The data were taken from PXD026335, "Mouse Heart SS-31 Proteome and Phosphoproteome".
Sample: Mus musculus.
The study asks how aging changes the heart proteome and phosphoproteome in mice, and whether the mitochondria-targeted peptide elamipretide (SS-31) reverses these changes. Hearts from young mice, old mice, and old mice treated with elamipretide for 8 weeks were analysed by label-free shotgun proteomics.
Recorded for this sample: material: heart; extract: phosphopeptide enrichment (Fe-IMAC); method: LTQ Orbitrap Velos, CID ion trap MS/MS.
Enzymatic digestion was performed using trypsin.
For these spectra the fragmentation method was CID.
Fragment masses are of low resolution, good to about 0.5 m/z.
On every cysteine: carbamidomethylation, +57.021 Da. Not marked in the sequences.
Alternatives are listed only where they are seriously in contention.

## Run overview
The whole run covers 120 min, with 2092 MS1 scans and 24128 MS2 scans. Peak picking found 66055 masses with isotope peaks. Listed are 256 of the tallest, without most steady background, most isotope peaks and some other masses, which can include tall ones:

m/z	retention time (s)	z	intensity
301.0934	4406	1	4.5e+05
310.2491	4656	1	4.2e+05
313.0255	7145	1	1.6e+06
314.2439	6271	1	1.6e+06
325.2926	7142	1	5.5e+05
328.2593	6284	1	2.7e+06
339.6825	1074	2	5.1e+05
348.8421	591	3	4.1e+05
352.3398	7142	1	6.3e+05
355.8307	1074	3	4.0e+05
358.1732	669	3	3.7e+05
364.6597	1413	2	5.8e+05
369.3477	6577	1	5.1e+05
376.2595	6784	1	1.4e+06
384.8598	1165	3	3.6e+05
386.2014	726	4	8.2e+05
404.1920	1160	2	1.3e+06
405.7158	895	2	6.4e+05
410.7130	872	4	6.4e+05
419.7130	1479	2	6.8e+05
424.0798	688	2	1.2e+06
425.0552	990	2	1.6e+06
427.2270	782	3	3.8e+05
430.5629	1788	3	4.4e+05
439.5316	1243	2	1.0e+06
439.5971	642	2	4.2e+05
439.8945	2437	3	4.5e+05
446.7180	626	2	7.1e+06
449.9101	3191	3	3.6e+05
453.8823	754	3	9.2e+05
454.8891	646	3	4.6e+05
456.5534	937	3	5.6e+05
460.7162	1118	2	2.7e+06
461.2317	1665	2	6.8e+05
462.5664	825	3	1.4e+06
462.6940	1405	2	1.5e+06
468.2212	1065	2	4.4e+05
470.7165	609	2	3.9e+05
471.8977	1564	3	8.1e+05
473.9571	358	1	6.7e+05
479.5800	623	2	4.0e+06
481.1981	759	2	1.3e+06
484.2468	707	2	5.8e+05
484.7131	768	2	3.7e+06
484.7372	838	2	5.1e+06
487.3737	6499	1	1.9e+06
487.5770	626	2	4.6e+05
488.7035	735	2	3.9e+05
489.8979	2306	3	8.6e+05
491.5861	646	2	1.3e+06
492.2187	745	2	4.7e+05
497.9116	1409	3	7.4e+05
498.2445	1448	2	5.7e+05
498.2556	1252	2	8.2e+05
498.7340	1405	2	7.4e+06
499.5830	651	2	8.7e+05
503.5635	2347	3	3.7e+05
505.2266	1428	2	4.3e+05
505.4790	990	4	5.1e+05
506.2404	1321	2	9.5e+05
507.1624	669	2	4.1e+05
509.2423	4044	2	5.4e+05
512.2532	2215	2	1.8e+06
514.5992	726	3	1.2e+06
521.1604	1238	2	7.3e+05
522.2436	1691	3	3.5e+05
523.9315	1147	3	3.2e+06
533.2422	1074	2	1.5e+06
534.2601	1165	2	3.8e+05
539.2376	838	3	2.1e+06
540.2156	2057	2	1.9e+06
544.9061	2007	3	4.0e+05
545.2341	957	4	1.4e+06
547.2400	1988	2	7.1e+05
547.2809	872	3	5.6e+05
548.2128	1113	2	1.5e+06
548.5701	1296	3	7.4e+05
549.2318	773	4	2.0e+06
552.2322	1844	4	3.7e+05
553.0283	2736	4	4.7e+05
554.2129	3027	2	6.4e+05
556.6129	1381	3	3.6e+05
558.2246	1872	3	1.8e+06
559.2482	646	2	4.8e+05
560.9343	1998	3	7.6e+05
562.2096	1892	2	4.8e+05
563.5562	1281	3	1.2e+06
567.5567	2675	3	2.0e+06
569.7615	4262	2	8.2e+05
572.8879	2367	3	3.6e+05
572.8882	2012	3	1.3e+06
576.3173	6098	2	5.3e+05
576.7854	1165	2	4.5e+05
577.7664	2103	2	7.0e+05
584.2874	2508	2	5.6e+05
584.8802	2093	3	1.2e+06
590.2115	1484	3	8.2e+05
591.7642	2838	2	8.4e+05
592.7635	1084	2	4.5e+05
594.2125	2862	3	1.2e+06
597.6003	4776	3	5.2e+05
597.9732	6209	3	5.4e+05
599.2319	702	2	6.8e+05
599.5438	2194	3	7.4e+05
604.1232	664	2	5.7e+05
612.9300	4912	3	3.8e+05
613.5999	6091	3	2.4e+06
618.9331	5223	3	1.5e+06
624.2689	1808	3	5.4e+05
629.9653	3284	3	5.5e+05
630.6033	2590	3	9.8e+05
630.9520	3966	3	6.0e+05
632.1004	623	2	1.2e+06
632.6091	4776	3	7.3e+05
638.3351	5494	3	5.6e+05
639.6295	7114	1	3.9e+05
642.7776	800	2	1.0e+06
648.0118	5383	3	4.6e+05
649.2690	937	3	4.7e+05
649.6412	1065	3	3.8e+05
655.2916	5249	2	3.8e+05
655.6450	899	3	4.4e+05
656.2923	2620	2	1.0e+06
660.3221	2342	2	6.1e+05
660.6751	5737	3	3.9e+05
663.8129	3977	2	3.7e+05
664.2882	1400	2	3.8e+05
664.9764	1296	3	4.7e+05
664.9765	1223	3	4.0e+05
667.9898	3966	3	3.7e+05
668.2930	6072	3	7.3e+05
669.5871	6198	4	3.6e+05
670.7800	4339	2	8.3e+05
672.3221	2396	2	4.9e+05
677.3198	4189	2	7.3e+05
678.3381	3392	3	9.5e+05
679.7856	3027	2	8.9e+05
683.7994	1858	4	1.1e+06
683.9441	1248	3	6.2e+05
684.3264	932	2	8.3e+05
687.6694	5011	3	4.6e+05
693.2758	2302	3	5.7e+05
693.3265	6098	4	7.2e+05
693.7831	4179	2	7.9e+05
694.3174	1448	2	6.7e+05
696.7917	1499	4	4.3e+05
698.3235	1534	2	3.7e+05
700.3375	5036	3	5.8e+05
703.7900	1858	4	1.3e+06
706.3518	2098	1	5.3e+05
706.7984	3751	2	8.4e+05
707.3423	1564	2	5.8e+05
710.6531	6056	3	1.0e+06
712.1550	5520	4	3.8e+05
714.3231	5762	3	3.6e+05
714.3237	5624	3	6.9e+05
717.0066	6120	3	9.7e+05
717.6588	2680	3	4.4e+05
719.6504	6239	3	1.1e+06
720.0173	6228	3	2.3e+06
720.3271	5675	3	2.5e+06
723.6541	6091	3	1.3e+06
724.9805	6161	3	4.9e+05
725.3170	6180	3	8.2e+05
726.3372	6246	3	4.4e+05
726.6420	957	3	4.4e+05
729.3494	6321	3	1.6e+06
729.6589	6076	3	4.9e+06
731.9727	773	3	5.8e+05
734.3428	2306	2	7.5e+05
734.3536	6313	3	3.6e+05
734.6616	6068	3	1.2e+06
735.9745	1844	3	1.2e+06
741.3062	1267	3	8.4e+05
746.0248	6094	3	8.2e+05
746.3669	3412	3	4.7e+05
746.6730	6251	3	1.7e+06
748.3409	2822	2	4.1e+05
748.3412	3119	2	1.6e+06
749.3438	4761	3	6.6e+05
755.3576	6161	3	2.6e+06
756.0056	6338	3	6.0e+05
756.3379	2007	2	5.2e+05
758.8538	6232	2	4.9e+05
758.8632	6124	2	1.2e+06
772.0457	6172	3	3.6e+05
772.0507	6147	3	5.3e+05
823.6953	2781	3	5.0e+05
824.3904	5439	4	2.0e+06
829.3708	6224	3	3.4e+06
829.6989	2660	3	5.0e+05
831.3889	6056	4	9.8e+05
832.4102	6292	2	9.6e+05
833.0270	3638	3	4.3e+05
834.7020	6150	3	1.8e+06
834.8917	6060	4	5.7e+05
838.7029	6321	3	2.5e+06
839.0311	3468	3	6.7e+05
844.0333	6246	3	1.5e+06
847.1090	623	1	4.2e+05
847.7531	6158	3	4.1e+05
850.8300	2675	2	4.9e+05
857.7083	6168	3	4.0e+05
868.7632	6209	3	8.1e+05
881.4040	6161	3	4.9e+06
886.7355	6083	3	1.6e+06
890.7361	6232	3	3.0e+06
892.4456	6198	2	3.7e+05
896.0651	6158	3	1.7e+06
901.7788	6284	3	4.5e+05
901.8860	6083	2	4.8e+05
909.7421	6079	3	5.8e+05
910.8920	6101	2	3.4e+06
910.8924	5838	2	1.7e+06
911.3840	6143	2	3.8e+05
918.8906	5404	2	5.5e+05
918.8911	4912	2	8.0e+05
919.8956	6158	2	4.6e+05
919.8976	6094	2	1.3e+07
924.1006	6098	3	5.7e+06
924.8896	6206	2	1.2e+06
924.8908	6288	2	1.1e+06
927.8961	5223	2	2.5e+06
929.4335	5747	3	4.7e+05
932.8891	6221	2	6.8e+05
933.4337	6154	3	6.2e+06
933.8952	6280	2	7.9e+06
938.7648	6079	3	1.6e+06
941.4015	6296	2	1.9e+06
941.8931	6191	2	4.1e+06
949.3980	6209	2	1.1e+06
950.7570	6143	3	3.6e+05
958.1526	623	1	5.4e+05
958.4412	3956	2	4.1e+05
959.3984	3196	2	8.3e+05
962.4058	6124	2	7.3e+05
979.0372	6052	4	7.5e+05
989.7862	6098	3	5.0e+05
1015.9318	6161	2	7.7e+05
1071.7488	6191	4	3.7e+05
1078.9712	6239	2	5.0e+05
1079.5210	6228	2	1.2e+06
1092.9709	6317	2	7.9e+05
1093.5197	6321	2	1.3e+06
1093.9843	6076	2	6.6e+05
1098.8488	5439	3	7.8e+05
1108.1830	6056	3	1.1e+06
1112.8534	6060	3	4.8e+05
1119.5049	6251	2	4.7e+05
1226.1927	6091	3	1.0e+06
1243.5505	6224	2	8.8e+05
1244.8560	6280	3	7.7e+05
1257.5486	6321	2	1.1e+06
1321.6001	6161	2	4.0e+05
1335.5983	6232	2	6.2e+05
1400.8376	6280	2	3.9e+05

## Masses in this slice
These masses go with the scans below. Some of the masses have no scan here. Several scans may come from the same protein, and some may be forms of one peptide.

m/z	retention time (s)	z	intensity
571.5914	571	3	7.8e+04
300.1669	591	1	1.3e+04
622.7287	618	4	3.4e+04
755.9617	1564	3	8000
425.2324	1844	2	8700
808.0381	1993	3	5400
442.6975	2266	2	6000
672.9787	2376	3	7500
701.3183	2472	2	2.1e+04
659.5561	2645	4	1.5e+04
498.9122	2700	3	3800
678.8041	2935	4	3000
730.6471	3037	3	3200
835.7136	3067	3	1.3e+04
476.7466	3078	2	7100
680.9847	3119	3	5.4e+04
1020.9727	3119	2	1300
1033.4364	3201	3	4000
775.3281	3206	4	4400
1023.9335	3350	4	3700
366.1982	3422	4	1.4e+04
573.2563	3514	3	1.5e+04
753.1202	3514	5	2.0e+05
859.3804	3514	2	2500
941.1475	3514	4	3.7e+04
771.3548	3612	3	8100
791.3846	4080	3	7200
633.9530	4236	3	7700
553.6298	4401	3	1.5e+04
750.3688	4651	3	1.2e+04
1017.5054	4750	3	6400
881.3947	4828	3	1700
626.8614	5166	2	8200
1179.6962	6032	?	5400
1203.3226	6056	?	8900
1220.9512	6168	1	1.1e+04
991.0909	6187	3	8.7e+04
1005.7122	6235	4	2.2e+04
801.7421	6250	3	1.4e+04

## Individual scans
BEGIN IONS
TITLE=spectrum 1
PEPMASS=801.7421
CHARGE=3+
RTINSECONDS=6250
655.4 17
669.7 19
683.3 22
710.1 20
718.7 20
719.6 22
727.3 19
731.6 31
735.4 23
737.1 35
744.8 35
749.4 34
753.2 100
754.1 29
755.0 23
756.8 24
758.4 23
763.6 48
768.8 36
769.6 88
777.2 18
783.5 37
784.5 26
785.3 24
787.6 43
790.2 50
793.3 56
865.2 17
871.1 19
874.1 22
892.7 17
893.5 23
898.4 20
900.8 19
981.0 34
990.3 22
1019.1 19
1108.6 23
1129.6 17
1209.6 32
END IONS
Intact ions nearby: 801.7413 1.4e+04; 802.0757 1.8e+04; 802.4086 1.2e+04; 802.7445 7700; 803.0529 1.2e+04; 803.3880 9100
Best candidate: unassigned

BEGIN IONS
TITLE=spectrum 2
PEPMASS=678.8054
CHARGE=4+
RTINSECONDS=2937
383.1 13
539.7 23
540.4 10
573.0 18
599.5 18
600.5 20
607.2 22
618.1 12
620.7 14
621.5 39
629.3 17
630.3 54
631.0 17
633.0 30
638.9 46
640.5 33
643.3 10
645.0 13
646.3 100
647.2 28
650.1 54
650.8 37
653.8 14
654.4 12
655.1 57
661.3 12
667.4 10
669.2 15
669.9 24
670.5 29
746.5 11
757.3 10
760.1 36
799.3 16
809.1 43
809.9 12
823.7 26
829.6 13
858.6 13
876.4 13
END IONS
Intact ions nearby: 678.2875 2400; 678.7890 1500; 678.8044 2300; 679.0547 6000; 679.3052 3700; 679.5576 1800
Best candidate: unidentified

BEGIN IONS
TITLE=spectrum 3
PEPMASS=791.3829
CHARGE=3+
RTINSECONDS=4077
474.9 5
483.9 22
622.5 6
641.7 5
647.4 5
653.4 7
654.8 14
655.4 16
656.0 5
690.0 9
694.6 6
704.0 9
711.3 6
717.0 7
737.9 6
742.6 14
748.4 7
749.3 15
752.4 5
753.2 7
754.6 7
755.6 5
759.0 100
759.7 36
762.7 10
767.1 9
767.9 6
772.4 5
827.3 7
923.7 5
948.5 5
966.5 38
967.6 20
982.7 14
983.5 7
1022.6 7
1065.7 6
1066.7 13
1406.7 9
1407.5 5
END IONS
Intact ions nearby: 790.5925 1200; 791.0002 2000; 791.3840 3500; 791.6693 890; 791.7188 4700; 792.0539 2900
Best candidate: GAIS[Phospho]PDVESQDKVPDTPPAQLK
Est. probability: 90%
Source protein: FH1/FH2 domain-containing protein 3 (Fhod3, Q76LL6)
Interpreted peaks:
483.9 → y9^2 or b10-H3PO4^2
622.5 → b7-H3PO4
653.4 → y6
704.0 → b13^2
711.3 → y19^3
752.4 → b14^2
754.6 → y7
759.0 → prec-H3PO4^3
762.7 → y14^2
827.3 → y15^2
966.5 → y9
967.6 → y9 iso1
982.7 → y18^2
1065.7 → y10
1406.7 → b13
1407.5 → b13 iso1

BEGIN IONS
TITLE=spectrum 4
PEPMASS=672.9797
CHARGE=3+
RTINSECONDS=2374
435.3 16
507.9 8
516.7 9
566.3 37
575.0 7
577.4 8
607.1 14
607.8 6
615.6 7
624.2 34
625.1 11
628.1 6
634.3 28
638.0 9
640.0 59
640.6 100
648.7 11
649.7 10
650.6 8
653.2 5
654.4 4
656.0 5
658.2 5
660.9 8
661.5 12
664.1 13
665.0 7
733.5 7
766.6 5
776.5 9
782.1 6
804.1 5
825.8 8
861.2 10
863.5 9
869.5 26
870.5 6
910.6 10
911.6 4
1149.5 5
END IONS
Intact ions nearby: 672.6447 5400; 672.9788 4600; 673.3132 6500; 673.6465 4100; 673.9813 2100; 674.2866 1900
Best candidate: VPVASPSAHNISSSS[Phospho]GAPDR at M+1
Est. probability: 25%
Not ruled out: VPVAS[Phospho]PSAHNISSSSGAPDR at M+1 [15%]; S[Phospho]RGFAFVYFERIDDSK [10%]; VPVASPS[Phospho]AHNISSSSGAPDR at M+1 [10%]
Source protein: Serine/threonine-protein kinase MARK2 (Mark2, Q05512), if the peptide is right
Interpreted peaks for the leading candidate:
624.2 → b13^2
640.0 → prec-H3PO4^3
654.4 → y12^2
664.1 → y6-H2O
665.0 → y6-H2O iso1
766.6 → b17-H3PO4^2
776.5 → y16-H3PO4^2
782.1 → y15^2
825.8 → y16^2
861.2 → y17^2
910.6 → y18^2

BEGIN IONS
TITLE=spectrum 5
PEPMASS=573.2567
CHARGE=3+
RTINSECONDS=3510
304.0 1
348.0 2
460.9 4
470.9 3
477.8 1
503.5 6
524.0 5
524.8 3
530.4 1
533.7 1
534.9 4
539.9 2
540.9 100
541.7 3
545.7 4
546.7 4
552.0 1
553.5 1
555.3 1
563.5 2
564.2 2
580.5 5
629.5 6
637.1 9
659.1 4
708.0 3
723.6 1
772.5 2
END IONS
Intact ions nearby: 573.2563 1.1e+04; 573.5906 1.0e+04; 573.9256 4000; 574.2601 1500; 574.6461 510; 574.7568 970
Best candidate: [Gln->pyro-Glu]-QVHIS[Phospho]GIRDSEEER
Est. probability: 90%
Not ruled out: [Gln->pyro-Glu]-QVHISGIRDS[Phospho]EEER [5%]
Source protein: Myomesin-1 (Myom1, Q62234)
Interpreted peaks for the leading candidate:
348.0 → b3
540.9 → prec-H3PO4^3
545.7 → y9^2
637.1 → y11-H3PO4^2

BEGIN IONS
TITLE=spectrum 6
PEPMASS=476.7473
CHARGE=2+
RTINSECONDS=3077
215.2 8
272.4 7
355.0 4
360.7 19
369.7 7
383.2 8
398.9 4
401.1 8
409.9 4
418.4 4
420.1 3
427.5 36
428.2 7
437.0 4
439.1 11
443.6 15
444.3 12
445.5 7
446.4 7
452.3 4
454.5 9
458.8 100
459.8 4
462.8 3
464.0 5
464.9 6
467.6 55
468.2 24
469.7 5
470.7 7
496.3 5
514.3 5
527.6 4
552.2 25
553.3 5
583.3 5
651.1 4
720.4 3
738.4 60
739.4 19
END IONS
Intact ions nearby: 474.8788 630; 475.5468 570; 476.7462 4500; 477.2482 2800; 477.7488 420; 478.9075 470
Best candidate: LTSVLS[Phospho]PR
Est. probability: 99%
Source protein: Rho guanine nucleotide exchange factor 17 (Arhgef17, Q80U35)
Interpreted peaks:
215.2 → b2
360.7 → y6-H2O^2
369.7 → y6^2
383.2 → b4-H2O
427.5 → prec-H3PO4^2
439.1 → y3
467.6 → prec-H2O^2
496.3 → b5-H2O
514.3 → b5
552.2 → y4
583.3 → b6-H3PO4
720.4 → y6-H2O
738.4 → y6
739.4 → y6 iso1

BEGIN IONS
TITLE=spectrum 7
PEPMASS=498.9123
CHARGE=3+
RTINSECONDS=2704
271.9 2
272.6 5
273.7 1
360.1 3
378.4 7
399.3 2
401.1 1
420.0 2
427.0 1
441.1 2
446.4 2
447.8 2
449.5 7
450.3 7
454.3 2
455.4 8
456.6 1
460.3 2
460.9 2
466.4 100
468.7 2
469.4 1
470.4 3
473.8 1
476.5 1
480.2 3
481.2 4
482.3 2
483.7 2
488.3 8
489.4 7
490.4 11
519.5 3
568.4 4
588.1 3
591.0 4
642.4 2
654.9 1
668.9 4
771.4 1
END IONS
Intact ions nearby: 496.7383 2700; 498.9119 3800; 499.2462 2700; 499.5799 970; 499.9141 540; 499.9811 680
Best candidate: SARPFT[Phospho]PGLQGQR
Est. probability: 99%
Source protein: Synaptopodin 2-like protein (Synpo2l, Q8BWB1)
Interpreted peaks:
360.1 → y3
378.4 → y7^2
455.4 → b9-H3PO4^2
466.4 → prec-H3PO4^3
488.3 → y4
519.5 → b10-H3PO4^2
568.4 → b10^2
591.0 → y10^2
668.9 → y11^2

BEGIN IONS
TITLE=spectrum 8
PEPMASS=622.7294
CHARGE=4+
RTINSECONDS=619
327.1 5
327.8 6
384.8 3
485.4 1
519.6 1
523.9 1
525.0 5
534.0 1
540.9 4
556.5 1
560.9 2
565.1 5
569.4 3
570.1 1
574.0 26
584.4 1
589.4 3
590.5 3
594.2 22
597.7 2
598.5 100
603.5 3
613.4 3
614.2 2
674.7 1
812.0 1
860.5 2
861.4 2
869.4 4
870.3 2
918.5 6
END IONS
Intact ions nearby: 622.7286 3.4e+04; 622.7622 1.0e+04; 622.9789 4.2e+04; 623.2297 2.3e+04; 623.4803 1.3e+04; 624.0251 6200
Best candidate: DDS[Phospho]HSAEDS[Phospho]EDEKDDHKNVR
Est. probability: 35%
Not ruled out: DDSHS[Phospho]AEDS[Phospho]EDEKDDHKNVR [30%]; DDS[Phospho]HS[Phospho]AEDSEDEKDDHKNVR [25%]
Source protein: Nuclear ubiquitous casein and cyclin-dependent kinase substrate 1 (Nucks1, Q80XU3)
Interpreted peaks for the leading candidate:
384.8 → y6^2
594.2 → a5
598.5 → prec-H3PO4^4
869.4 → b15-H3PO4^2
918.5 → b15^2

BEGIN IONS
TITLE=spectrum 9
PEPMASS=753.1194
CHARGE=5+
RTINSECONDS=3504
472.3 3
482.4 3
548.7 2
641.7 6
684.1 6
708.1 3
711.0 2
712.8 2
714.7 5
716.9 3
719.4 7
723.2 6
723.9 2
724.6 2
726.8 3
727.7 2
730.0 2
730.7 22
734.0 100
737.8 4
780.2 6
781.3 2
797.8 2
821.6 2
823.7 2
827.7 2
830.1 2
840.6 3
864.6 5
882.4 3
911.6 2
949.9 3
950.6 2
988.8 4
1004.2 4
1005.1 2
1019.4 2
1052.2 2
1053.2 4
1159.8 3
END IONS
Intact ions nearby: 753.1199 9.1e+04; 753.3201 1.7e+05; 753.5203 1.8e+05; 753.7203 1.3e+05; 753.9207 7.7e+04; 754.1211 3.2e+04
Best candidate: IGHHSTSDDSS[Phospho]AYRS[Phospho]VDEVNYWDKQDHPISR
Est. probability: 15%
Not ruled out: IGHHSTSDDS[Phospho]SAYRS[Phospho]VDEVNYWDKQDHPISR [15%]; IGHHS[Phospho]TSDDSSAYRS[Phospho]VDEVNYWDKQDHPISR [10%]; IGHHSTS[Phospho]DDSSAYRS[Phospho]VDEVNYWDKQDHPISR [10%]
Source protein: 2-oxoisovalerate dehydrogenase subunit alpha, mitochondrial (Bckdha, P50136), if the peptide is right
Interpreted peaks for the leading candidate:
472.3 → y4
724.6 → y6
734.0 → prec-H3PO4^5
1004.2 → b18-H3PO4^2

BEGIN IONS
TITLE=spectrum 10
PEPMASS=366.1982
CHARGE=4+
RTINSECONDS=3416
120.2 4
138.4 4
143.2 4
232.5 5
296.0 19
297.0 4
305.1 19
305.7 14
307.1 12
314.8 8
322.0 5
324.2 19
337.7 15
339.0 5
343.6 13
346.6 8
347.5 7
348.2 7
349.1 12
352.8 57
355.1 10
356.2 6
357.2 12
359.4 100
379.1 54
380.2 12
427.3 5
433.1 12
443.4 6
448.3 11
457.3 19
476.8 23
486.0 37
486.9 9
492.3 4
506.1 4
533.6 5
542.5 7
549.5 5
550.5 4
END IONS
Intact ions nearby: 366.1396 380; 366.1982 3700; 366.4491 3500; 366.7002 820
Best candidate: [Formyl]-HKTGPNLHGLFGR
Est. probability: 80%
Source protein: Cytochrome c, somatic (Cycs, P62897), if the peptide is right
Interpreted peaks:
120.2 → imm F
337.7 → y9^3
343.6 → y6^2
379.1 → y3
380.2 → y3 iso1
433.1 → y12^3
448.3 → b8-H2O^2 or y8-H2O^2
457.3 → y8^2 or b8^2
476.8 → b9-H2O^2
486.0 → b9^2
492.3 → y4
542.5 → b10^2

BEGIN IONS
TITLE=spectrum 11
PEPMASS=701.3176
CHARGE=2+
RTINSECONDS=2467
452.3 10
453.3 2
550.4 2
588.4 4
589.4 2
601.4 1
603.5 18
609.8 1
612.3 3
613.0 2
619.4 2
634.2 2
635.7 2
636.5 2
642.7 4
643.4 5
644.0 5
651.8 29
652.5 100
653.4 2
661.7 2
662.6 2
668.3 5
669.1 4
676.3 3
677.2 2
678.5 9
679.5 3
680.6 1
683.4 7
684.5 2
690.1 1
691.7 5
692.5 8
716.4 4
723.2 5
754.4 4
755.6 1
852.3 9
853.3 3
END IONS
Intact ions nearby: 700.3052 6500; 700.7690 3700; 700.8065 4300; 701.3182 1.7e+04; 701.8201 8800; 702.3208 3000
Best candidate: LRLS[Phospho]PS[Phospho]PTSQR
Est. probability: 45%
Not ruled out: LRLS[Phospho]PSPTS[Phospho]QR [35%]; LRLS[Phospho]PSPT[Phospho]SQR [10%]
Source protein: Prelamin-A/C (Lmna, P48678)
Interpreted peaks for the leading candidate:
452.3 → b4-H3PO4
453.3 → b4-H3PO4 iso1
588.4 → y5
589.4 → y5 iso1
652.5 → prec-H3PO4^2
716.4 → b6-H3PO4
754.4 → y7-H3PO4
755.6 → y7-H3PO4 iso1
852.3 → y7
853.3 → y7 iso1

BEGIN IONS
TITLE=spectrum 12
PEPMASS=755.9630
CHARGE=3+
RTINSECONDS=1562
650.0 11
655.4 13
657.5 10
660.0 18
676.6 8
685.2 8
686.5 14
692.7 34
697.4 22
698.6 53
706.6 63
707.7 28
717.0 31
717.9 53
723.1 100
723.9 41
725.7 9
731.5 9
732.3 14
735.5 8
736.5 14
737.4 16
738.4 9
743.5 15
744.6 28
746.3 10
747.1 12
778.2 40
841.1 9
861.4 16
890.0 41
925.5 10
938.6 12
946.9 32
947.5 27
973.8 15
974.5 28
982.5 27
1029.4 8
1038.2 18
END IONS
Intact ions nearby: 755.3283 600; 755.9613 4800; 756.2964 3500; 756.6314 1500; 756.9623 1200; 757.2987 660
Best candidate: [Acetyl]-MEANGS[Phospho]PGTSGSANDSQHDPGK
Est. probability: 75%
Source protein: RNA-binding protein Musashi homolog 2 (Msi2, Q920Q6), if the peptide is right
Interpreted peaks:
698.6 → y21^3
723.1 → prec-H3PO4^3
744.6 → b16-H3PO4^2
778.2 → y16^2
841.1 → y18-H3PO4^2
861.4 → y17^2
890.0 → y18^2
946.9 → y19^2
982.5 → y20^2

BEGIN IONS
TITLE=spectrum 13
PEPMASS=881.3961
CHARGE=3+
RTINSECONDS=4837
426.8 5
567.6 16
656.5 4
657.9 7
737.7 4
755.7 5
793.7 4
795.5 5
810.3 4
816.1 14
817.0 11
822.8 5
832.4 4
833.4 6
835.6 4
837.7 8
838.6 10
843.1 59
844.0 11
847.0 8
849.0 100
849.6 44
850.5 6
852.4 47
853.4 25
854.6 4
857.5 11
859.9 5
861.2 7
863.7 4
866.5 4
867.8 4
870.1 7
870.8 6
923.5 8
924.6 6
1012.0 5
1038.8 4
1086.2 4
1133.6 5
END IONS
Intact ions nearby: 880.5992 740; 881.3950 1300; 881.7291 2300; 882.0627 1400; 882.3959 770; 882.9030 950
Best candidate: GVDTVS[Phospho]RSSLEMS[Phospho]PLAPVTNHER
Est. probability: 25%
Not ruled out: GVDT[Phospho]VSRSSLEMS[Phospho]PLAPVTNHER [20%]; GVDTVSRSS[Phospho]LEMS[Phospho]PLAPVTNHER [15%]; GVDTVSRS[Phospho]SLEMS[Phospho]PLAPVTNHER [15%]
Source protein: Sodium channel protein type 5 subunit alpha (Scn5a, Q9JJV9), if the peptide is right
Interpreted peaks for the leading candidate:
426.8 → y7^2
567.6 → y10^2
656.5 → y5
837.7 → y14^2
847.0 → b16-H3PO4^2
849.0 → prec-H3PO4^3
852.4 → y7
853.4 → y7 iso1
923.5 → y8
1086.2 → y18^2
1133.6 → y10

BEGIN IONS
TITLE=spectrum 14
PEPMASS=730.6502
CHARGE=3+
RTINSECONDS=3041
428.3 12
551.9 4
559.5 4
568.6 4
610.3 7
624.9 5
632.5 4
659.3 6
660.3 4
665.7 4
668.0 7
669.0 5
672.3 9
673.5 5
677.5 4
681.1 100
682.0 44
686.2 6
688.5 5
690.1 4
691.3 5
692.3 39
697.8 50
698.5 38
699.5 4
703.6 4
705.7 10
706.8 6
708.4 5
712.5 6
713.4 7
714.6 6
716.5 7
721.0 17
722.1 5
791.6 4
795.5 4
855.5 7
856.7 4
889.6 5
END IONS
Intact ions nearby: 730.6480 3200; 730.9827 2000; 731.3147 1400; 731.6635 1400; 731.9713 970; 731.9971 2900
Best candidate: unidentified

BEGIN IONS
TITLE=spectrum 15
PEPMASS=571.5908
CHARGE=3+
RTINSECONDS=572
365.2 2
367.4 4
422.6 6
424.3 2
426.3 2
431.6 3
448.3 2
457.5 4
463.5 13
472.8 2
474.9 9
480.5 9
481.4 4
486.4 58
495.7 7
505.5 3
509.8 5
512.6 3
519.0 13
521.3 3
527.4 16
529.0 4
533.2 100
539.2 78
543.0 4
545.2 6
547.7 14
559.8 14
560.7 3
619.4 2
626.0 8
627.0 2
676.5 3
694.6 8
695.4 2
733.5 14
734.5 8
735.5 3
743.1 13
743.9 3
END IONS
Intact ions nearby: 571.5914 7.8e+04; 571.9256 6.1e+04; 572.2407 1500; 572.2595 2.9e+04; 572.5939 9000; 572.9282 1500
Best candidate: AS[Phospho]SHSSQSQGGGSVTKK
Est. probability: 45%
Not ruled out: ASS[Phospho]HSSQSQGGGSVTKK [35%]; ASSHS[Phospho]SQSQGGGSVTKK [5%]; ASSHSS[Phospho]QSQGGGSVTKK [5%]
Source protein: Prelamin-A/C (Lmna, P48678)
Interpreted peaks for the leading candidate:
365.2 → b4-H3PO4
367.4 → y8^2
463.5 → y14^3 or b4
474.9 → y10^2
527.4 → b12-H3PO4^2
539.2 → prec-H3PO4^3
547.7 → b11^2
619.4 → y6
626.0 → y13^2
676.5 → y7
694.6 → y14^2
733.5 → y8
734.5 → y8 iso1

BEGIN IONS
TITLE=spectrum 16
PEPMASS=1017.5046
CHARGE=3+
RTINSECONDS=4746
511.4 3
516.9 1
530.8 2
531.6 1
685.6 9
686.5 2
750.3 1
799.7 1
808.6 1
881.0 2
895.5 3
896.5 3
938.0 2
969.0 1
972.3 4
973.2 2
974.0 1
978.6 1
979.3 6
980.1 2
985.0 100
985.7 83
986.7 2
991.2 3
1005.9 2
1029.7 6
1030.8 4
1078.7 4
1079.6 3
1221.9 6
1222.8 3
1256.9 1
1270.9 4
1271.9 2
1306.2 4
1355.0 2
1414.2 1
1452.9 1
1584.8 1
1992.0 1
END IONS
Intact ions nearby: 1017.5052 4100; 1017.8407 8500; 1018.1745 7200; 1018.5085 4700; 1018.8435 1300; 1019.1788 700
Best candidate: RGPARPSLPGAPPDEVYLS[Phospho]DSPAEPAPVK
Est. probability: 85%
Source protein: Synaptopodin 2-like protein (Synpo2l, Q8BWB1)
Interpreted peaks:
511.4 → y5
685.6 → b14^2
895.5 → y9
972.3 → b19-H3PO4^2
985.0 → prec-H3PO4^3
1029.7 → b20-H3PO4^2
1078.7 → b20^2
1221.9 → b24-H3PO4^2
1270.9 → b24^2

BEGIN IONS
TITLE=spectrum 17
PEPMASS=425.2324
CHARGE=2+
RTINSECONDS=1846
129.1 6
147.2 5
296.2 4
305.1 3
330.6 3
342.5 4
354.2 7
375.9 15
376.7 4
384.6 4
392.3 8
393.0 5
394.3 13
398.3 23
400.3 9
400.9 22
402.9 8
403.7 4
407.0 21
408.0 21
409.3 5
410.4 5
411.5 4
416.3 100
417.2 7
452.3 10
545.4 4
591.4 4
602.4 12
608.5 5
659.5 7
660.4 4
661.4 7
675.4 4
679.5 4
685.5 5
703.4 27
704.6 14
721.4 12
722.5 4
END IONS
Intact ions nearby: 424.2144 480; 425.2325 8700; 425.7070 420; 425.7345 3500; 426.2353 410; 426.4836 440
Best candidate: [Formyl]-NVRFGTK
Est. probability: 85%
Source protein: 3-ketoacyl-CoA thiolase, mitochondrial (Acaa2, Q8BWT1)
Interpreted peaks:
129.1 → y1-H2O
147.2 → y1
398.3 → b3
416.3 → prec-H2O^2
452.3 → y4
545.4 → b4
591.4 → y5-NH3
602.4 → b5
608.5 → y5
685.5 → b6-H2O
703.4 → b6
704.6 → b6 iso1

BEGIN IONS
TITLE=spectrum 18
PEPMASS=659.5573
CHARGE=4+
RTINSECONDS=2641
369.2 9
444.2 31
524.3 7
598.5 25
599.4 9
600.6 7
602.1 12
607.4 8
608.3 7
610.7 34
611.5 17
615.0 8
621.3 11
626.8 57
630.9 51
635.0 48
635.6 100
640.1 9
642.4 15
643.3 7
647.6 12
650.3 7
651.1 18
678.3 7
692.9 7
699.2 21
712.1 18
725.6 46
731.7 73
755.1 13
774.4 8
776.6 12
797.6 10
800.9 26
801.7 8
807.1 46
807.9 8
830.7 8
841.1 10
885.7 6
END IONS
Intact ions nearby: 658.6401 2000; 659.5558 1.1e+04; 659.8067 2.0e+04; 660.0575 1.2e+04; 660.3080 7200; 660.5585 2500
Best candidate: ASREPHTEASFPLQESES[Phospho]PKEAK
Est. probability: 65%
Not ruled out: ASREPHTEASFPLQES[Phospho]ESPKEAK [15%]; ASREPHTEAS[Phospho]FPLQESESPKEAK [10%]
Source protein: Syncoilin (Sync, Q9EPM5)
Interpreted peaks for the leading candidate:
444.2 → b4
598.5 → b11-H2O^2
607.4 → b11^2
635.0 → prec-H3PO4^4
650.3 → a6
678.3 → b6
699.2 → y18^3
712.1 → y12^2
731.7 → y19^3
774.4 → y20^3 or b21-H3PO4^3
776.6 → b14^2 or y13-H2O^2
807.1 → b21^3
841.1 → b15^2

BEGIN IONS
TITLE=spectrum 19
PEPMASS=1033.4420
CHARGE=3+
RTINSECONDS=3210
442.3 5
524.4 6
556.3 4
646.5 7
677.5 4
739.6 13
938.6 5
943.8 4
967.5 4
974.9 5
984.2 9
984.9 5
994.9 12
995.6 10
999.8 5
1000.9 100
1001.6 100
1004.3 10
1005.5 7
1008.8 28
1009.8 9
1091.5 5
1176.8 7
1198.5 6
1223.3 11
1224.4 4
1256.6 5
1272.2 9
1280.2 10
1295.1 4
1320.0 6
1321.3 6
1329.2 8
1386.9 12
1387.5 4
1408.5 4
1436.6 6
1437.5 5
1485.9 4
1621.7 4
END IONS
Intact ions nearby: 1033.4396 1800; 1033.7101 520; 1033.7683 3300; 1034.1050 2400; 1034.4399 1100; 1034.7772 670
Best candidate: KVVDYSQFQES[Phospho]DDADEDYGRDSGPPAK
Est. probability: 85%
Not ruled out: KVVDYS[Phospho]QFQESDDADEDYGRDSGPPAK [5%]
Source protein: Nuclear ubiquitous casein and cyclin-dependent kinase substrate 1 (Nucks1, Q80XU3)
Interpreted peaks for the leading candidate:
442.3 → b4
524.4 → y10^2
556.3 → y6
646.5 → y12^2
739.6 → y14^2
967.5 → b8
1000.9 → prec-H3PO4^3
1198.5 → y22-H3PO4^2
1223.3 → b21-H3PO4^2
1272.2 → b21^2
1280.2 → y23-H3PO4^2
1295.1 → b23-H3PO4^2
1320.0 → y23-H2O^2
1329.2 → y23^2
1386.9 → y24^2
1408.5 → b12-H3PO4
1485.9 → y26^2
1621.7 → b13

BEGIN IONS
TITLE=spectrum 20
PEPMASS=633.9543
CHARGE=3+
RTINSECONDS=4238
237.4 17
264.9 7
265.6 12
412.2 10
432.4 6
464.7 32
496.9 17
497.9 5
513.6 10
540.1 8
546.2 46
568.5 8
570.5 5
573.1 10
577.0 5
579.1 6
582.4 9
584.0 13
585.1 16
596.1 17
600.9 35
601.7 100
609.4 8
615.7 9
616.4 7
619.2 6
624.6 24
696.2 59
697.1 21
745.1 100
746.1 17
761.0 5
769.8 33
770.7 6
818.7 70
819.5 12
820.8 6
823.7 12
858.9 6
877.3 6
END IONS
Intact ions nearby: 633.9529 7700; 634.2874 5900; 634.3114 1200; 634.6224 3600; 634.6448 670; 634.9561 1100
Best candidate: TYFPHFDVSHGS[Phospho]AQVK
Est. probability: 35%
Not ruled out: TYFPHFDVS[Phospho]HGSAQVK [10%]
Source protein: Hemoglobin subunit alpha (Hba, P01942) (or a close relative), if the peptide is right
Interpreted peaks for the leading candidate:
264.9 → b2
412.2 → b3
464.7 → y12^3
496.9 → y9^2
546.2 → y14^3
579.1 → y11-H3PO4^2
601.7 → prec-H3PO4^3
696.2 → y12^2
745.1 → y13^2
818.7 → y14^2
877.3 → b15^2

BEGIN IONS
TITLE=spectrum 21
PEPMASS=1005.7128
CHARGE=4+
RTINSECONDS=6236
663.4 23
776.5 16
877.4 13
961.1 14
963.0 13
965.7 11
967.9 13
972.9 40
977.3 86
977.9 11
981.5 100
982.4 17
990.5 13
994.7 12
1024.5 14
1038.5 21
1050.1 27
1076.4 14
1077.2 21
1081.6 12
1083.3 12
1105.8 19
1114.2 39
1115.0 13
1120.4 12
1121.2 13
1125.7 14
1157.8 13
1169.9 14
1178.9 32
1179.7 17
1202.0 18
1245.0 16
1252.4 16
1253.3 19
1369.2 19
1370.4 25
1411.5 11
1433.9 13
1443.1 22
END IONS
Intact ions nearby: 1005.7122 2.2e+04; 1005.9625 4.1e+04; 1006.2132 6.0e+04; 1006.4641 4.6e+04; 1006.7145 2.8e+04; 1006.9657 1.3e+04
Best candidate: unassigned

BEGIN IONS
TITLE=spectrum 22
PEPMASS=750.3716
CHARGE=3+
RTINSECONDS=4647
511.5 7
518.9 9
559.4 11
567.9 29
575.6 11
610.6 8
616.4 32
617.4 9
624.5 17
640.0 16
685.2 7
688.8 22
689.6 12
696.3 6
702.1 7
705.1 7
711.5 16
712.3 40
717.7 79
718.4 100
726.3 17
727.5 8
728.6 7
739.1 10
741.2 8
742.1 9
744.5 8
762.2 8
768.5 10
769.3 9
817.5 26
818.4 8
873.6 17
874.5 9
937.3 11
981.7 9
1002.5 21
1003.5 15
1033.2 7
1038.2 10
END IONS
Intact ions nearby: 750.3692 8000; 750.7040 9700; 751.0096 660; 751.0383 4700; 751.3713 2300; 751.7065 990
Best candidate: PAQS[Phospho]ASRENLLEEQGSIALR
Est. probability: 65%
Not ruled out: PAQSAS[Phospho]RENLLEEQGSIALR [25%]
Source protein: Spectrin alpha chain, non-erythrocytic 1 (Sptan1, P16546)
Interpreted peaks for the leading candidate:
511.5 → b9^2
518.9 → b10-H3PO4^2
559.4 → y5
567.9 → b10^2
575.6 → b11-H3PO4^2
616.4 → y6
617.4 → y6 iso1
624.5 → b11^2
640.0 → b12-H3PO4^2
688.8 → b12^2
717.7 → prec-H3PO4^3
768.5 → b14-H3PO4^2
817.5 → b14^2
873.6 → y8
874.5 → y8 iso1
981.7 → b18^2
1002.5 → y9
1003.5 → y9 iso1
1038.2 → b19^2

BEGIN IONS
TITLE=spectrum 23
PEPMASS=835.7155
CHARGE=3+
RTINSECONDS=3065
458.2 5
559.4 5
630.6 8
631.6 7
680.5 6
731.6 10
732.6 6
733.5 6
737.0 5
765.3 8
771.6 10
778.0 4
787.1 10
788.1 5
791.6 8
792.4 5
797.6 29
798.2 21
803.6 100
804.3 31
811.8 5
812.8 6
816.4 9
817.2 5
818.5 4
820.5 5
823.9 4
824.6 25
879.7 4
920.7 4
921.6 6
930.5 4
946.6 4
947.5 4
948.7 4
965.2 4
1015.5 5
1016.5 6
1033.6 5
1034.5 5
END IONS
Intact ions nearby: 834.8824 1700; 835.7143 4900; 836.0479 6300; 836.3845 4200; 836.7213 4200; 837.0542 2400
Best candidate: [Gln->pyro-Glu]-QKEAGLSQS[Phospho]HDDLSNTTATPSVR
Est. probability: 45%
Not ruled out: [Gln->pyro-Glu]-QKEAGLS[Phospho]QSHDDLSNTTATPSVR [25%]; [Gln->pyro-Glu]-QKEAGLSQSHDDLS[Phospho]NTTATPSVR [20%]
Source protein: Phospholipid transfer protein C2CD2L (C2cd2l, Q80X80)
Interpreted peaks for the leading candidate:
559.4 → y5
630.6 → y6
731.6 → y7
737.0 → b13^2
771.6 → b14-H2O^2
797.6 → a8
946.6 → y9

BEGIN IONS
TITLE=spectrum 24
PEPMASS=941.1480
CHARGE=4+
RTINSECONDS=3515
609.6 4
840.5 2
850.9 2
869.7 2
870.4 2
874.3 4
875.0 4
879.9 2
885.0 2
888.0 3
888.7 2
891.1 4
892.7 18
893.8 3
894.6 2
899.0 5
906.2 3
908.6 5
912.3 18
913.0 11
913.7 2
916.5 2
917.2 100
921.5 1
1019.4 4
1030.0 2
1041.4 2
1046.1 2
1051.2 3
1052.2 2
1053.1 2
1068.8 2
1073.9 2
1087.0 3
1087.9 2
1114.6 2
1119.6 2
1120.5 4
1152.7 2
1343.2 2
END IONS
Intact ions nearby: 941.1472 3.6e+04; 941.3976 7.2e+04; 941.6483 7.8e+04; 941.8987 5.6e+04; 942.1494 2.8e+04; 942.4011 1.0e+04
Best candidate: IGHHS[Phospho]TSDDSSAYRSVDEVNYWDKQDHPIS[Phospho]R
Est. probability: 10%
Not ruled out: IGHHSTS[Phospho]DDSSAYRSVDEVNYWDKQDHPIS[Phospho]R [5%]; IGHHS[Phospho]TSDDSS[Phospho]AYRSVDEVNYWDKQDHPISR [5%]; IGHHSTSDDSS[Phospho]AYRSVDEVNYWDKQDHPIS[Phospho]R [5%]
Source protein: 2-oxoisovalerate dehydrogenase subunit alpha, mitochondrial (Bckdha, P50136), if the peptide is right
Interpreted peaks for the leading candidate:
885.0 → y14-H3PO4^2
891.1 → b16^2
1019.4 → b10-H3PO4

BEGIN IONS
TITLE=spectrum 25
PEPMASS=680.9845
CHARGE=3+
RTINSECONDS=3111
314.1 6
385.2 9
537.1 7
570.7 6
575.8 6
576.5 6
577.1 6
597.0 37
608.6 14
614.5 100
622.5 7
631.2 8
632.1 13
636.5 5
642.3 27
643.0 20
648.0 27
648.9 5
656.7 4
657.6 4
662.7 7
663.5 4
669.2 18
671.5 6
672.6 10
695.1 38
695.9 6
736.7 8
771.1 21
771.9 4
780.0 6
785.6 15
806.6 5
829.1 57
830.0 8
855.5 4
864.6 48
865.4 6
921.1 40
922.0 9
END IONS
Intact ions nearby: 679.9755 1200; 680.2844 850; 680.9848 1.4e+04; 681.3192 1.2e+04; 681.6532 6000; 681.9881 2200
Best candidate: AELAST[Phospho]PVPNPDHQESLR
Est. probability: 85%
Source protein: Synaptopodin 2-like protein (Synpo2l, Q8BWB1)
Interpreted peaks:
314.1 → b3
385.2 → b4
597.0 → y10^2
614.5 → y16^3
632.1 → y5
656.7 → b13-H3PO4^2
695.1 → y12^2
736.7 → y13-H3PO4^2
780.0 → y14-H3PO4^2
785.6 → y13^2
829.1 → y14^2
864.6 → y15^2
921.1 → y16^2

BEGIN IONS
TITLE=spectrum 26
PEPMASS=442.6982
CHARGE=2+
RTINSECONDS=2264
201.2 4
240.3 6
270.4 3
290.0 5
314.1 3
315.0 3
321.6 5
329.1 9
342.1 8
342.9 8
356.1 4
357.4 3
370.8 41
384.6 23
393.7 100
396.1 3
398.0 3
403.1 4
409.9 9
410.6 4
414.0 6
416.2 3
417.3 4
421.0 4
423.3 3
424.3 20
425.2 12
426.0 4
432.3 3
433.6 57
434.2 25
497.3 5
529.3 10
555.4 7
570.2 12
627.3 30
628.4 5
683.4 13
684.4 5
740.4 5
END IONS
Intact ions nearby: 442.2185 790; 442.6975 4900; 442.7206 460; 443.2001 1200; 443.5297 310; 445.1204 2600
Best candidate: GSLGS[Phospho]LDR
Est. probability: 95%
Source protein: Splicing regulator ARVCF (Arvcf, P98203)
Interpreted peaks:
240.3 → b3-H2O
370.8 → y6^2
393.7 → prec-H3PO4^2
403.1 → y3
433.6 → prec-H2O^2
497.3 → b6-H3PO4
529.3 → y5-H3PO4
570.2 → y4
627.3 → y5
628.4 → y5 iso1
740.4 → y6

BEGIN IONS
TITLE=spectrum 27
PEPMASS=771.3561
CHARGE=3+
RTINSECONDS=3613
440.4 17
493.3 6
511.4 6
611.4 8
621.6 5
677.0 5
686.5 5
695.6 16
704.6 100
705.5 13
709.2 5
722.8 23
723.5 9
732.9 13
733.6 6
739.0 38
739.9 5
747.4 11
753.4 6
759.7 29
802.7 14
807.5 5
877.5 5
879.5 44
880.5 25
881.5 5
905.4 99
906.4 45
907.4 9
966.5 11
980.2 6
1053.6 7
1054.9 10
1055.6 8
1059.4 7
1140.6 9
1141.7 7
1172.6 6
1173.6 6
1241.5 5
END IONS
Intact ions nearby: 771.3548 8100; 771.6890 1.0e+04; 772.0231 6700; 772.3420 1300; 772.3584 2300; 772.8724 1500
Best candidate: [Gln->pyro-Glu]-QGGRCS[Phospho]PVPGLSSSPSGSPLHGK
Est. probability: 99%
Source protein: BCAS3 microtubule associated cell migration factor (Bcas3, Q8CCN5)
Interpreted peaks:
440.4 → y9^2
611.4 → b6-H3PO4
695.6 → y15-H2O^2 or y7
704.6 → y15^2
709.2 → b6
722.8 → b22^3
739.0 → prec-H3PO4^3
802.7 → y17^2
807.5 → b8-H3PO4
879.5 → y9
880.5 → y9 iso1
905.4 → b8
906.4 → b8 iso1
1053.6 → y11
1054.9 → b21^2
1059.4 → b10
1140.6 → y12
1141.7 → y12 iso1
1172.6 → b11
1241.5 → b12-H2O

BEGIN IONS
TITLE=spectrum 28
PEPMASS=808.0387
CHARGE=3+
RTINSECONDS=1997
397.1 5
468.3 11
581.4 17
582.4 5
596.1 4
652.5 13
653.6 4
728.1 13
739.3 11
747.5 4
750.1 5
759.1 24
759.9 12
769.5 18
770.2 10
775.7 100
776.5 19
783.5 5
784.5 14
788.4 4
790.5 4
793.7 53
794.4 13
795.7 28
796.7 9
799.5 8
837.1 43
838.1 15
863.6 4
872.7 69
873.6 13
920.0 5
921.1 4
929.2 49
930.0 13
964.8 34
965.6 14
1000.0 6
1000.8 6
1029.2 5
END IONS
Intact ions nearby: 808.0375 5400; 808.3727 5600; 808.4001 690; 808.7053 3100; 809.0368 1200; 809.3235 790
Best candidate: AAS[Phospho]GGAALASPGPGSGSGTPTGSGGKER
Est. probability: 85%
Source protein: Ras-interacting protein 1 (Rasip1, Q3U0S6)
Interpreted peaks:
397.1 → b6-H3PO4
581.4 → b8-H3PO4
582.4 → b8-H3PO4 iso1
652.5 → b9-H3PO4
653.6 → b9-H3PO4 iso1
739.3 → b10-H3PO4
775.7 → prec-H3PO4^3
784.5 → y27^3 or y18-H2O^2
793.7 → y18^2
837.1 → y19^2
863.6 → y20-H2O^2
872.7 → y20^2
920.0 → y21-H2O^2
929.2 → y21^2
930.0 → b23-H2O^2
964.8 → y22^2
1000.0 → y23^2

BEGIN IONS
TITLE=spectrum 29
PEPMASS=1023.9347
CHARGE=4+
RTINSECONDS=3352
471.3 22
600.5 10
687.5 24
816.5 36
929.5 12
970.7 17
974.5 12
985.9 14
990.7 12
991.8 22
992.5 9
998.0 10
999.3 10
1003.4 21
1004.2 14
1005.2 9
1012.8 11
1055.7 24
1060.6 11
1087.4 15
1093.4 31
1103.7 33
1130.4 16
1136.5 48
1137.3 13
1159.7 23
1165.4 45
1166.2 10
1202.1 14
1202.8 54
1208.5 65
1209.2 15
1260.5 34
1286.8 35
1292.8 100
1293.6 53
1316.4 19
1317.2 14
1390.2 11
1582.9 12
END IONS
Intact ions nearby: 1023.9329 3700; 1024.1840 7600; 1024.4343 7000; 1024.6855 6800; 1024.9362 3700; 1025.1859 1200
Best candidate: TLQKEADEEDSDEETSYPERS[Phospho]EQEEELESEPGVAK
Est. probability: 30%
Not ruled out: TLQKEADEEDSDEETS[Phospho]YPERSEQEEELESEPGVAK [25%]; TLQKEADEEDS[Phospho]DEETSYPERSEQEEELESEPGVAK [20%]; TLQKEADEEDSDEET[Phospho]SYPERSEQEEELESEPGVAK [5%]
Source protein: Mitochondrial transcription rescue factor 1 (Mtres1, Q9CQF4), if the peptide is right
Interpreted peaks for the leading candidate:
471.3 → y5 or b4
600.5 → y6 or b5
687.5 → y7
816.5 → y8
929.5 → y9
985.9 → b17^2
1055.7 → b26^3
1093.4 → b27^3
1136.5 → b28^3
1159.7 → b10
1165.4 → y30^3 or b29^3
1208.5 → y31^3 or b30^3
1260.5 → b21^2
1292.8 → b33^3
1582.9 → b26^2

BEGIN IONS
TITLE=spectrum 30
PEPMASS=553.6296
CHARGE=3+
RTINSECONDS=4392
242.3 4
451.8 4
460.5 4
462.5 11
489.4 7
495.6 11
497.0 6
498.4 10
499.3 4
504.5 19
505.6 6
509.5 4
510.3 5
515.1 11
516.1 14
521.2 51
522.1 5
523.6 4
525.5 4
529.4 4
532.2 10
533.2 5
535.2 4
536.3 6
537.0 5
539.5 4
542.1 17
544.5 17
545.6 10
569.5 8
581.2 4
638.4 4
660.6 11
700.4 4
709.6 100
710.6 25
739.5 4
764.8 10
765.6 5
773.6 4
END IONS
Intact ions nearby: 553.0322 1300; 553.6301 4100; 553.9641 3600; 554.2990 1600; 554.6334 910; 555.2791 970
Best candidate: IQGGRGS[Phospho]PSGLAPILR
Est. probability: 95%
Source protein: Anion exchange protein (Slc4a3, Q9ERP4)
Interpreted peaks:
242.3 → b2
462.5 → y9^2
489.4 → b10^2
498.4 → y4
499.3 → y4 iso1
516.1 → y15^3
521.2 → prec-H3PO4^3
525.5 → y11-H3PO4^2
569.5 → y5 or b6
638.4 → b7-H3PO4
660.6 → y14-H3PO4^2
709.6 → y14^2
739.5 → y7
773.6 → y15^2

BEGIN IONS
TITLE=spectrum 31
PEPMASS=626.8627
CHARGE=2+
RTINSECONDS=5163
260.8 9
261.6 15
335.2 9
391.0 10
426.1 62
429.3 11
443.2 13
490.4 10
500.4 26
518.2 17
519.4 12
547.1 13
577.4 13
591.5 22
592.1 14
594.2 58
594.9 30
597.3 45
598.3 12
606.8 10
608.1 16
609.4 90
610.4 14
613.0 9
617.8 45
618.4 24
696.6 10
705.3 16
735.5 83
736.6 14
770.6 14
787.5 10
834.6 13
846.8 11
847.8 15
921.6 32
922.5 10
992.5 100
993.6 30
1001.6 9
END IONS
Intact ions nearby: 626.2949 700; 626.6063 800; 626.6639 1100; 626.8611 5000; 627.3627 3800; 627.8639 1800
Best candidate: FLASVSTVLTSK
Est. probability: 50%
Not ruled out: FIASVSTVLTSK [50%]
Source protein: Hemoglobin subunit alpha (Hba, P01942) (or a close relative)
Interpreted peaks for the leading candidate:
335.2 → y3
490.4 → a5
500.4 → b5-H2O
518.2 → b5
617.8 → prec-H2O^2
735.5 → y7
736.6 → y7 iso1
787.5 → b8-H2O
834.6 → y8
921.6 → y9
922.5 → y9 iso1
992.5 → y10
993.6 → y10 iso1
1001.6 → b10-H2O

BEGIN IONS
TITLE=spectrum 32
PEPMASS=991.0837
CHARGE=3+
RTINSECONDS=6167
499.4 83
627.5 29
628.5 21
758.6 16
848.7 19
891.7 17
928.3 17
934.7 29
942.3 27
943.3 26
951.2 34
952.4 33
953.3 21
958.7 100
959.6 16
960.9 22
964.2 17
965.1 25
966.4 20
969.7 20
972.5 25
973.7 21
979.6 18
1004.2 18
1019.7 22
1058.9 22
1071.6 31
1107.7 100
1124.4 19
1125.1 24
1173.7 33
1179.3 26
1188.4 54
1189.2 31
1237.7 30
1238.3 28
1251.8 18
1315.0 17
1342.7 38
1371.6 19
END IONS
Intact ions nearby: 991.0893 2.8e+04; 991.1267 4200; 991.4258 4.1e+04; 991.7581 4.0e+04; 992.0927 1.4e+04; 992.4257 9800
Best candidate: AGGAESGPEEDALS[Phospho]LGAEACNFMQPLGGR
Est. probability: 30%
Not ruled out: AGGAES[Phospho]GPEEDALSLGAEACNFMQPLGGR [30%]
Source protein: Synaptopodin 2-like protein (Synpo2l, Q8BWB1), if the peptide is right
Interpreted peaks for the leading candidate:
499.4 → y5
627.5 → y6 or b8
758.6 → y7
928.3 → b20-H3PO4^2
951.2 → y17^2
958.7 → prec-H3PO4^3
1019.7 → y9
1058.9 → b22-H3PO4^2
1071.6 → b12
1107.7 → b22^2
1124.4 → b23-H3PO4^2 or y21-H3PO4^2
1188.4 → b24-H3PO4^2

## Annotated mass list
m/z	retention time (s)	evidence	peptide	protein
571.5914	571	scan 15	AS[Phospho]SHSSQSQGGGSVTKK (site uncertain)	Lmna
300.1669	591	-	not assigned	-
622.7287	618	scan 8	DDS[Phospho]HSAEDS[Phospho]EDEKDDHKNVR (site uncertain)	Nucks1
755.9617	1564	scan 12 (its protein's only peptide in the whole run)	[Acetyl]-MEANGS[Phospho]PGTSGSANDSQHDPGK (uncertain)	Msi2, if the peptide is right (rests on one peptide)
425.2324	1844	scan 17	[Formyl]-NVRFGTK	Acaa2
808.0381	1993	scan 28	AAS[Phospho]GGAALASPGPGSGSGTPTGSGGKER	Rasip1
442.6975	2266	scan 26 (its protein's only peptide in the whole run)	GSLGS[Phospho]LDR	Arvcf (rests on one peptide)
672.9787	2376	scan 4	VPVASPSAHNISSSS[Phospho]GAPDR at M+1 (only a guess)	Mark2, if the peptide is right
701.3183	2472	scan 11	LRLS[Phospho]PS[Phospho]PTSQR (site uncertain)	Lmna
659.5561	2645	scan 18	ASREPHTEASFPLQESES[Phospho]PKEAK (site uncertain)	Sync
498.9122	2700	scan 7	SARPFT[Phospho]PGLQGQR	Synpo2l
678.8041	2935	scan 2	not assigned	-
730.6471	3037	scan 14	not assigned	-
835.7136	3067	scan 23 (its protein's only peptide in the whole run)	[Gln->pyro-Glu]-QKEAGLSQS[Phospho]HDDLSNTTATPSVR (site uncertain)	C2cd2l (rests on one peptide)
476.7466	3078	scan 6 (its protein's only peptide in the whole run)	LTSVLS[Phospho]PR	Arhgef17 (rests on one peptide)
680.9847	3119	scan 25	AELAST[Phospho]PVPNPDHQESLR	Synpo2l
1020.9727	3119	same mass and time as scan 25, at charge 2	AELAST[Phospho]PVPNPDHQESLR	Synpo2l
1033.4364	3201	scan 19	KVVDYSQFQES[Phospho]DDADEDYGRDSGPPAK (site uncertain)	Nucks1
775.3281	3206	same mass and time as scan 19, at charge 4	KVVDYSQFQES[Phospho]DDADEDYGRDSGPPAK (site uncertain)	Nucks1
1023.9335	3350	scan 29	TLQKEADEEDSDEETSYPERS[Phospho]EQEEELESEPGVAK (only a guess)	Mtres1, if the peptide is right
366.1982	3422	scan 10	[Formyl]-HKTGPNLHGLFGR (uncertain)	Cycs, if the peptide is right
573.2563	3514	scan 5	[Gln->pyro-Glu]-QVHIS[Phospho]GIRDSEEER (site uncertain)	Myom1
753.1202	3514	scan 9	IGHHSTSDDSS[Phospho]AYRS[Phospho]VDEVNYWDKQDHPISR (only a guess)	Bckdha, if the peptide is right
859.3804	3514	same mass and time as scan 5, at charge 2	[Gln->pyro-Glu]-QVHIS[Phospho]GIRDSEEER (site uncertain)	Myom1
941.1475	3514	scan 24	IGHHS[Phospho]TSDDSSAYRSVDEVNYWDKQDHPIS[Phospho]R (only a guess)	Bckdha, if the peptide is right
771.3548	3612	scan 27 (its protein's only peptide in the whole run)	[Gln->pyro-Glu]-QGGRCS[Phospho]PVPGLSSSPSGSPLHGK	Bcas3 (rests on one peptide)
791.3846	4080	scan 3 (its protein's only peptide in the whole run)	GAIS[Phospho]PDVESQDKVPDTPPAQLK	Fhod3 (rests on one peptide)
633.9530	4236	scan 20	TYFPHFDVSHGS[Phospho]AQVK (only a guess)	Hba (or a close relative), if the peptide is right
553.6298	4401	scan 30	IQGGRGS[Phospho]PSGLAPILR	Slc4a3
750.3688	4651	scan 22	PAQS[Phospho]ASRENLLEEQGSIALR (site uncertain)	Sptan1
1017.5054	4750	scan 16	RGPARPSLPGAPPDEVYLS[Phospho]DSPAEPAPVK	Synpo2l
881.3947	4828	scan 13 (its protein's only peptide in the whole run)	GVDTVS[Phospho]RSSLEMS[Phospho]PLAPVTNHER (only a guess)	Scn5a, if the peptide is right (rests on one peptide)
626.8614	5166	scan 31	FLASVSTVLTSK (I or L uncertain)	Hba (or a close relative)
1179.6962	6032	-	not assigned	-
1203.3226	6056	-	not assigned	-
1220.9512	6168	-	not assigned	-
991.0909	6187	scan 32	AGGAESGPEEDALS[Phospho]LGAEACNFMQPLGGR (only a guess)	Synpo2l, if the peptide is right
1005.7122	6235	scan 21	not assigned	-
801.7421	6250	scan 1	not assigned	-

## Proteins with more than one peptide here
- Scans 7, 16 and 25: 3 peptides of Synaptopodin 2-like protein (Synpo2l, Q8BWB1). These scans cover residues 157-185, 464-476 and 921-938 of its 975 residues. Scan 32 may belong here too.
- Scans 8 and 19: 2 peptides of Nuclear ubiquitous casein and cyclin-dependent kinase substrate 1 (Nucks1, Q80XU3). These scans cover residues 9-35 and 71-90 of its 234 residues.
- Scans 11 and 15: 2 peptides of Prelamin-A/C (Lmna, P48678). These scans cover residues 387-397 and 402-418 of its 665 residues.